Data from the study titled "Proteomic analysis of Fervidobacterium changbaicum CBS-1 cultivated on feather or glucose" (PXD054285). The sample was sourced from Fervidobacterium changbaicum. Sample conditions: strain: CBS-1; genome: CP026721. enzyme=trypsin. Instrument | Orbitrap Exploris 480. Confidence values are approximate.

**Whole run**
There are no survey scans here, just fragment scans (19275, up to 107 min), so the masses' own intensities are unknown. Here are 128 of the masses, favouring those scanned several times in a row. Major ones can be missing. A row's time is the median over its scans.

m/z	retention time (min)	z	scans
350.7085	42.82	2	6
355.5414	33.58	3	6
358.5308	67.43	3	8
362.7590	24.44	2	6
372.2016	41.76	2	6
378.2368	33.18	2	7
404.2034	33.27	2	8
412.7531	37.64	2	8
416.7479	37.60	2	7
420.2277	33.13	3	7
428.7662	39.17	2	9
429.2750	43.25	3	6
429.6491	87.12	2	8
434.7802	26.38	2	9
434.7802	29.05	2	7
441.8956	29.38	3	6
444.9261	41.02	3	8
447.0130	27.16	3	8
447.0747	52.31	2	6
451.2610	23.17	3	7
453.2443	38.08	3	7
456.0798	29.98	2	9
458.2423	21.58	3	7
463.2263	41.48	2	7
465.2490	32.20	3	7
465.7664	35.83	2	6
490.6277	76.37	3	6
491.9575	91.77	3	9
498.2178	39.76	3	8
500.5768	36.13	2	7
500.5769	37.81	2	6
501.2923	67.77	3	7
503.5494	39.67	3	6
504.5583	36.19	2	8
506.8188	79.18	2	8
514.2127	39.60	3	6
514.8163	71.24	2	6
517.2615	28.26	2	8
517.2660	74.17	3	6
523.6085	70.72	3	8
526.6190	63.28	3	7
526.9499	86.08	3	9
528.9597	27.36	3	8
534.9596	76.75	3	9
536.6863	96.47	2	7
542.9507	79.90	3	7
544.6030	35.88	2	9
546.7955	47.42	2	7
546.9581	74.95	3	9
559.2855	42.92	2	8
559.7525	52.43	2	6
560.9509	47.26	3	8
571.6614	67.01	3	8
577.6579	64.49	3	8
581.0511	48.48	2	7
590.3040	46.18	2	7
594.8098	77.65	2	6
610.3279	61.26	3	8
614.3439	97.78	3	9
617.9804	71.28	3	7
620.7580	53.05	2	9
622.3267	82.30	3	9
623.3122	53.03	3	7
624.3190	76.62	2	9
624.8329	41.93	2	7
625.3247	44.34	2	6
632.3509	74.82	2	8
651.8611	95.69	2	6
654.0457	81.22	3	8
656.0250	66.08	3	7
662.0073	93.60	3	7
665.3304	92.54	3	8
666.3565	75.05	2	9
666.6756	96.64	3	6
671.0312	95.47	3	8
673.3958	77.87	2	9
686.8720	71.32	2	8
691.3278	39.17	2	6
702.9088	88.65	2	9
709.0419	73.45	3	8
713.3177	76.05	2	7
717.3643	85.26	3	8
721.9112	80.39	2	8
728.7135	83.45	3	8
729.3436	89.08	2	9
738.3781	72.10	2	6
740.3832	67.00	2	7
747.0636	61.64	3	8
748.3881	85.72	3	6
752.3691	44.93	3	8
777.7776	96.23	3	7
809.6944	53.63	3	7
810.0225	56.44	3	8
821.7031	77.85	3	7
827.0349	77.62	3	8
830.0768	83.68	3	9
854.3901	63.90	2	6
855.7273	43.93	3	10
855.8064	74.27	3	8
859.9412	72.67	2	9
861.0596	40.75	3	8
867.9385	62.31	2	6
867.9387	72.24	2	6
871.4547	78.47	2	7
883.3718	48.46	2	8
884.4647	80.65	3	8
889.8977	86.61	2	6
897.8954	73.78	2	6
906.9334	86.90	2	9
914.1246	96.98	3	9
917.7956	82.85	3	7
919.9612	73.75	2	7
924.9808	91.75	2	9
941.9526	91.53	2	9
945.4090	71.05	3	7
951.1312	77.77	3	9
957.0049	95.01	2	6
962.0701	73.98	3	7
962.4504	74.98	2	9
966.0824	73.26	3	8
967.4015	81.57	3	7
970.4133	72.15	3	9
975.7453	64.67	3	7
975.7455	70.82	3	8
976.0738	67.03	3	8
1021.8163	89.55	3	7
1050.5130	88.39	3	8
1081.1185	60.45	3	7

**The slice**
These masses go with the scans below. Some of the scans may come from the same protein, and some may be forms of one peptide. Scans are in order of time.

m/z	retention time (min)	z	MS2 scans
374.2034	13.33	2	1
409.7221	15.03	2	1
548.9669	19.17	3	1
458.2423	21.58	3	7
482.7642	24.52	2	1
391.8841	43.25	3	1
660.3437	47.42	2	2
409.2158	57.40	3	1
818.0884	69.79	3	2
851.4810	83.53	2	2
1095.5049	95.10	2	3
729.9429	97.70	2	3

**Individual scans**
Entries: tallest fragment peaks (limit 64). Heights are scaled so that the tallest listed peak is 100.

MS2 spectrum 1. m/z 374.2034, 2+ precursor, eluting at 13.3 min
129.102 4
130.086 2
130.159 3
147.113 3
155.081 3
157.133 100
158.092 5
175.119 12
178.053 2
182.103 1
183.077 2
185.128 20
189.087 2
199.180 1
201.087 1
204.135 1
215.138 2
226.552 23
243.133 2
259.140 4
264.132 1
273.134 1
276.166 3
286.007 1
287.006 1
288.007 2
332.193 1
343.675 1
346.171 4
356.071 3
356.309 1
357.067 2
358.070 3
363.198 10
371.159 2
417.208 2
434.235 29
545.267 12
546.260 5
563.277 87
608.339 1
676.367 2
What each peak is: 175.119 [y1 +R] | 276.166 [y2 +T] | 363.198 [y3 +S] | 434.235 [y4 +A] | 563.277 [y5 +E] | 676.367 [y6 +I] | 185.128 [b2 +AI] | 158.092 [y1-NH3] | 259.140 [y2-NH3] | 346.171 [y3-NH3] | 417.208 [y4-NH3] | 545.267 [y5-H2O] | 273.134 [y5-H2O++] | 157.133 [a2] | 183.077 [int(EA-H2O)] | 189.087 [int(ST)] | 201.087 [int(EA)] | 215.138 [int(IE-CO)] | 243.133 [int(IE)]
Suggested sequence: AIEASTR
Certainty: 99%
Runners-up: none found
Protein: Alcohol dehydrogenase 1 (ADH1, P00330, Saccharomyces cerevisiae), a common contaminant

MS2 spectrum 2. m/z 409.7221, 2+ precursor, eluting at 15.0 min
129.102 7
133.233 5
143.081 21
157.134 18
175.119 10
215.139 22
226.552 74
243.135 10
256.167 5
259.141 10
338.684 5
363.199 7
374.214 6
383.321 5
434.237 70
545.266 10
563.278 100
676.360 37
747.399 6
Against scan 1, the neutral mass is about 71.04 Da heavier. Recurring here: scan 1's y1, y3, y4, y5 and y6. Moved by the same mass: scan 1's b2 to 256.167 (b3 here).
What each peak is: 175.119 [y1 +R] | 363.199 [y3 +ST] | 434.237 [y4 +A] | 563.278 [y5 +E] | 676.360 [y6 +I] | 338.684 [y6++] | 747.399 [y7 +A] | 143.081 [b2 +AA] | 256.167 [b3 +I] | 259.141 [y2-NH3] | 545.266 [y5-H2O] | 215.139 [int(IE-CO)] | 243.135 [int(IE)]
Suggested sequence: AAIEASTR
Certainty: 99%
Runners-up: none found
Protein: Alcohol dehydrogenase 1 (ADH1, P00330, Saccharomyces cerevisiae), a common contaminant

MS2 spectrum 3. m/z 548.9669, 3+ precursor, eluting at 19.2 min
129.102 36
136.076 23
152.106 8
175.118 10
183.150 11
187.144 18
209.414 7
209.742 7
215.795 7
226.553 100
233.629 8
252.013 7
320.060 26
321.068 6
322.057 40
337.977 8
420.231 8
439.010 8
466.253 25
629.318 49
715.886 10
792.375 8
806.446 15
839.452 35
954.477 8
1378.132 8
What each peak is: 175.118 [y1 +R] | 466.253 [y4 +GPH] | 233.629 [y4++] | 629.318 [y5 +Y] | 839.452 [y7 +PI] | 420.231 [y7++] | 954.477 [y8 +D] | 715.886 [y12++] | 806.446 [b7] | 187.144 [a2] | 136.076 [imm. Y]
Suggested sequence: LTGYKKDPIYGPHR
Certainty: 90%
Runners-up: none found
Protein: UDP-glucose 4-epimerase (CBS1_00840, A0ABX5QPT0)

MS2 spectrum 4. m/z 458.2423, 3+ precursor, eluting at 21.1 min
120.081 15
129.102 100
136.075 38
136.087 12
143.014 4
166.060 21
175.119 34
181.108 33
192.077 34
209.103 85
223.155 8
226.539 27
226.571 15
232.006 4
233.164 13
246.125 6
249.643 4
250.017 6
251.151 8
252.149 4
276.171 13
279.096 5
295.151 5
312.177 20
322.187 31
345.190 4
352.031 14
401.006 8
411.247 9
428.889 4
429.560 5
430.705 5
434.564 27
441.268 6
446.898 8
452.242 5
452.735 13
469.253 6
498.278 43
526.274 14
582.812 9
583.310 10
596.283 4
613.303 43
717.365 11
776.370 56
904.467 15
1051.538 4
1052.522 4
What each peak is: nothing assigned
Suggested sequence: unknown

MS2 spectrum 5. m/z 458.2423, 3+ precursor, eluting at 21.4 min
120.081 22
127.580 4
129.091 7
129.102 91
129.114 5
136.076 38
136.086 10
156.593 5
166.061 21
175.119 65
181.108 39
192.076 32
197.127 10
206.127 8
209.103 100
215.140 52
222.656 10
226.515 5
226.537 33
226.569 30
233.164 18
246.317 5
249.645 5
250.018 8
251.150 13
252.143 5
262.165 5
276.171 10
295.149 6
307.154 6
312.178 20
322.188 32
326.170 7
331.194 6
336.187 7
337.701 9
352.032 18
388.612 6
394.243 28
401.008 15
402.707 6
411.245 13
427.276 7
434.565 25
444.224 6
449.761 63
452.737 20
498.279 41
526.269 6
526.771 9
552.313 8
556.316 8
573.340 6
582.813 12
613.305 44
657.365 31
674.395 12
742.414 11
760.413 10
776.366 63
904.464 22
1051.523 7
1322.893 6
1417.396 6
What each peak is: nothing assigned
Suggested sequence: no reliable match

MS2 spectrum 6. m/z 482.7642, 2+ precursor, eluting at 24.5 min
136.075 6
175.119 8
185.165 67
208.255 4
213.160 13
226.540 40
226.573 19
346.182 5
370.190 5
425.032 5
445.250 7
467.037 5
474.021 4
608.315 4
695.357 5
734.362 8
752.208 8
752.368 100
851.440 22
What each peak is: 175.119 [y1 +R] | 346.182 [y3 +GN] | 445.250 [y4 +V] | 608.315 [y5 +Y] | 752.368 [y7 +GS] | 851.440 [y8 +V] | 213.160 [b2 +IV] | 734.362 [y7-H2O] | 185.165 [a2] | 136.075 [imm. Y]
Suggested sequence: IVGSYVGNR
Certainty: 99%
Runners-up: none found
Protein: Alcohol dehydrogenase 1 (ADH1, P00330, Saccharomyces cerevisiae), a common contaminant

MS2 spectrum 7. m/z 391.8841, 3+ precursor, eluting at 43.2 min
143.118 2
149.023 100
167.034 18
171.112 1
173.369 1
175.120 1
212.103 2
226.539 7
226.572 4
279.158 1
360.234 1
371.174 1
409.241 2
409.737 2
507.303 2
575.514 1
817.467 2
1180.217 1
What each peak is: 175.120 [y1 +R] | 360.234 [y3 +GK] | 507.303 [y4 +F] | 817.467 [y7 +PNV] | 409.241 [y7++]
Suggested sequence: AGLDPNVFGKR
Certainty: 90%
Runners-up: none found

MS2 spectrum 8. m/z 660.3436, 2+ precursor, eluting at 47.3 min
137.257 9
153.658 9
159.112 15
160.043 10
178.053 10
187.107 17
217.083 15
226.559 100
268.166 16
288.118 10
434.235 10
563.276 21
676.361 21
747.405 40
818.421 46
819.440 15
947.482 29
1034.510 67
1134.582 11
Compared with scan 2, the neutral mass is about 501.24 Da heavier. Recurring here: that scan's y4, y5, y6 and y7.
What each peak is: 434.235 [y4] | 563.276 [y5 +E] | 676.361 [y6 +I] | 747.405 [y7 +A] | 947.482 [y9 +EA] | 1034.510 [y10 +S] | 187.107 [b2 +VS] | 268.166 [b3-H2O] | 159.112 [a2] | 217.083 [int(SE)] | 288.118 [int(SEA)]
Suggested sequence: VSVSEAAIEASTR
Certainty: 99%
Runners-up: none found
Protein: Alcohol dehydrogenase 1 (ADH1, P00330, Saccharomyces cerevisiae), a common contaminant

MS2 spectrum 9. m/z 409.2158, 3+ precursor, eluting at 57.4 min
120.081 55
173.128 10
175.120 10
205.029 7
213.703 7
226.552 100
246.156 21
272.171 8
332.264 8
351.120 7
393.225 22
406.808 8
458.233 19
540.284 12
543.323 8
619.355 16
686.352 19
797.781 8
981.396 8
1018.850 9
What each peak is: 175.120 [y1 +R] | 246.156 [y2 +A] | 393.225 [y3 +F] | 540.284 [y4 +F] | 458.233 [b4] | 686.352 [b6 +LD] | 120.081 [imm. F]
Suggested sequence: TREALDFFAR
Certainty: 99%
Runners-up: none found
Protein: Alcohol dehydrogenase 1 (ADH1, P00330, Saccharomyces cerevisiae), a common contaminant

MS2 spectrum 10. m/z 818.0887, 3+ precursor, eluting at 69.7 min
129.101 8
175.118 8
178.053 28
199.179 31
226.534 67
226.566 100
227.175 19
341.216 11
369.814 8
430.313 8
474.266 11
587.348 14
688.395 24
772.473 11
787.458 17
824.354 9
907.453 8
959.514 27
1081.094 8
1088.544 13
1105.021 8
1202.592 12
What each peak is: 175.118 [y1 +R] | 474.266 [y4 +GIE] | 587.348 [y5 +I] | 688.395 [y6 +T] | 787.458 [y7 +V] | 959.514 [y9 +GD] | 1088.544 [y10 +E] | 1202.592 [y11 +N] | 227.175 [b2 +II] | 1105.021 [y20-NH3++] | 199.179 [a2]
Suggested sequence: IIAQAEHWTTVNEGDVTIGIER
Certainty: 90%
Runners-up: none found

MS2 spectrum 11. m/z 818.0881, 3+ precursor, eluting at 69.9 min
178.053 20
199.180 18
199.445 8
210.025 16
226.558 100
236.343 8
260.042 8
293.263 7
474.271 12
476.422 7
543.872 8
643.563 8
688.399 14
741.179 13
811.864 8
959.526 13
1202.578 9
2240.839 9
Same precursor as scan 10 and at about the same time. Shared peaks include that scan's y4, y6, y9 and y11.
What each peak is: 474.271 [y4] | 688.399 [y6 +TI] | 959.526 [y9 +GDV] | 1202.578 [y11 +NE] | 199.180 [a2]
Suggested sequence: IIAQAEHWTTVNEGDVTIGIER
Certainty: 60%
Runners-up: none found

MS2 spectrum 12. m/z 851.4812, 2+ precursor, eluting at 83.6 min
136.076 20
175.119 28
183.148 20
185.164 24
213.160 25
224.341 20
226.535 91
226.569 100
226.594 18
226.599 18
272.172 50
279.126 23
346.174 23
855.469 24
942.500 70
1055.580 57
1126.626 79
What each peak is: 175.119 [y1 +R] | 272.172 [y2 +P] | 855.469 [y7] | 942.500 [y8 +S] | 1055.580 [y9 +L] | 1126.626 [y10 +A] | 213.160 [b2 +LV] | 185.164 [a2] | 136.076 [imm. Y]
Suggested sequence: LVYSIALSNEINIPR
Certainty: 80%
Runners-up: LVYSIAISNEINIPR (20%)
Leucine and isoleucine cannot be told apart here.
Protein: N-acetyltransferase (CBS1_01520, A0ABX5QQ12)

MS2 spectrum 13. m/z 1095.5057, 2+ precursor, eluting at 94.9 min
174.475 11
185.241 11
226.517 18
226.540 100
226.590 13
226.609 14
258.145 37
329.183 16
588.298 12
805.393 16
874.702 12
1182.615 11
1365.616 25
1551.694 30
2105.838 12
What each peak is: 805.393 [y7] | 1365.616 [y12] | 1551.694 [y13 +W] | 258.145 [b3 +SGL] | 329.183 [b4 +A]
Suggested sequence: SGLAFYWGTSEWSAEEIEK
Certainty: 90%
Runners-up: none found
Protein: Aldo/keto reductase (CBS1_02535, A0ABX5QQV1)

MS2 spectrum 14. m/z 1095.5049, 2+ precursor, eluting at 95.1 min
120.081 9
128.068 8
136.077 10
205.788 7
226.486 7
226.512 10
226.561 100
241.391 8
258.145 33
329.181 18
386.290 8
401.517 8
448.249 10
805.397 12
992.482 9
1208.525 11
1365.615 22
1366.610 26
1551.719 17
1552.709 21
The same precursor as scan 13 and at about the same time. The peaks in common include that scan's b3, b4, y7, y12 and y13.
What each peak is: 805.397 [y7] | 1365.615 [y12] | 1551.719 [y13 +W] | 258.145 [b3 +SGL] | 329.181 [b4 +A] | 120.081 [imm. F] | 136.077 [imm. Y] | 1366.610 [y12 13C] | 1552.709 [y13 13C]
Suggested sequence: SGLAFYWGTSEWSAEEIEK
Certainty: 90%
Runners-up: none found
Protein: Aldo/keto reductase (CBS1_02535, A0ABX5QQV1)

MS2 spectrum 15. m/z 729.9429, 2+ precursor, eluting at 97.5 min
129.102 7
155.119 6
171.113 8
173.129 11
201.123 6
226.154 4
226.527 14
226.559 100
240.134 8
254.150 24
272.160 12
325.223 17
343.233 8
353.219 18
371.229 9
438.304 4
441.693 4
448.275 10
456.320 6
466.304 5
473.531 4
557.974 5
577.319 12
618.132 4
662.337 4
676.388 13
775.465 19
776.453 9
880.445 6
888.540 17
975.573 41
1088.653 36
What each peak is: 448.275 [y4] | 577.319 [y5 +E] | 676.388 [y6 +V] | 888.540 [y8 +LV] | 975.573 [y9 +S] | 1088.653 [y10 +L] | 171.113 [b2 +LG] | 272.160 [b3 +T] | 371.229 [b4 +V] | 129.102 [y1-H2O] | 343.233 [y3-H2O] | 254.150 [b3-H2O] | 353.219 [b4-H2O] | 466.304 [b5-H2O] | 173.129 [int(TV-CO)] | 201.123 [int(TV)]
Suggested sequence: LGTVLSLVVESTLK
Certainty: 99%
Runners-up: none found

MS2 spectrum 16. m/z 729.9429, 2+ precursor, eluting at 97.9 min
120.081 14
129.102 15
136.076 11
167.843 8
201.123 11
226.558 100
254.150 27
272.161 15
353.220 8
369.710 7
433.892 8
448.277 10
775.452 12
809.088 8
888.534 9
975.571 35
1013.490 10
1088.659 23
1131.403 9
Same precursor as scan 15 and at about the same time. Shared peaks include scan 15's b3, y4, y8, y9 and y10.
What each peak is: 448.277 [y4] | 775.452 [y7 +VVE] | 888.534 [y8 +L] | 975.571 [y9 +S] | 1088.659 [y10 +L] | 272.161 [b3 +LGT] | 129.102 [y1-H2O] | 254.150 [b3-H2O] | 353.220 [b4-H2O] | 201.123 [int(TV)]
Suggested sequence: LGTVLSLVVESTLK
Certainty: 90%
Runners-up: none found

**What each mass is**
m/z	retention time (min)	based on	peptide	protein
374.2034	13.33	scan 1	AIEASTR	ADH1 of Saccharomyces cerevisiae, a contaminant
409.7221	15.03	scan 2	AAIEASTR	ADH1 of Saccharomyces cerevisiae, a contaminant
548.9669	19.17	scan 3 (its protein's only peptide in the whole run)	LTGYKKDPIYGPHR	UDP-glucose 4-epimerase (A0ABX5QPT0) (rests on one peptide)
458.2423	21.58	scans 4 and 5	no label	-
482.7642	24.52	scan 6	IVGSYVGNR	ADH1 of Saccharomyces cerevisiae, a contaminant
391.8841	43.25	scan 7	AGLDPNVFGKR	-
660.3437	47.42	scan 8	VSVSEAAIEASTR	ADH1 of Saccharomyces cerevisiae, a contaminant
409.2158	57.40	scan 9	TREALDFFAR	ADH1 of Saccharomyces cerevisiae, a contaminant
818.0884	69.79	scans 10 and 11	IIAQAEHWTTVNEGDVTIGIER	-
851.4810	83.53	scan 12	LVYSIALSNEINIPR (I or L uncertain)	N-acetyltransferase (A0ABX5QQ12)
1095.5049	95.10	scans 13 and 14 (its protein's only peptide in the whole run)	SGLAFYWGTSEWSAEEIEK	Aldo/keto reductase (A0ABX5QQV1) (rests on one peptide)
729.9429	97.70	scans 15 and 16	LGTVLSLVVESTLK	-

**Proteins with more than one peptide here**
- Scans 1, 2, 6, 8 and 9: 5 peptides of Alcohol dehydrogenase 1 (ADH1, P00330, Saccharomyces cerevisiae), a common contaminant. These scans cover residues 246-258, 291-299 and 302-311 of its 348 residues.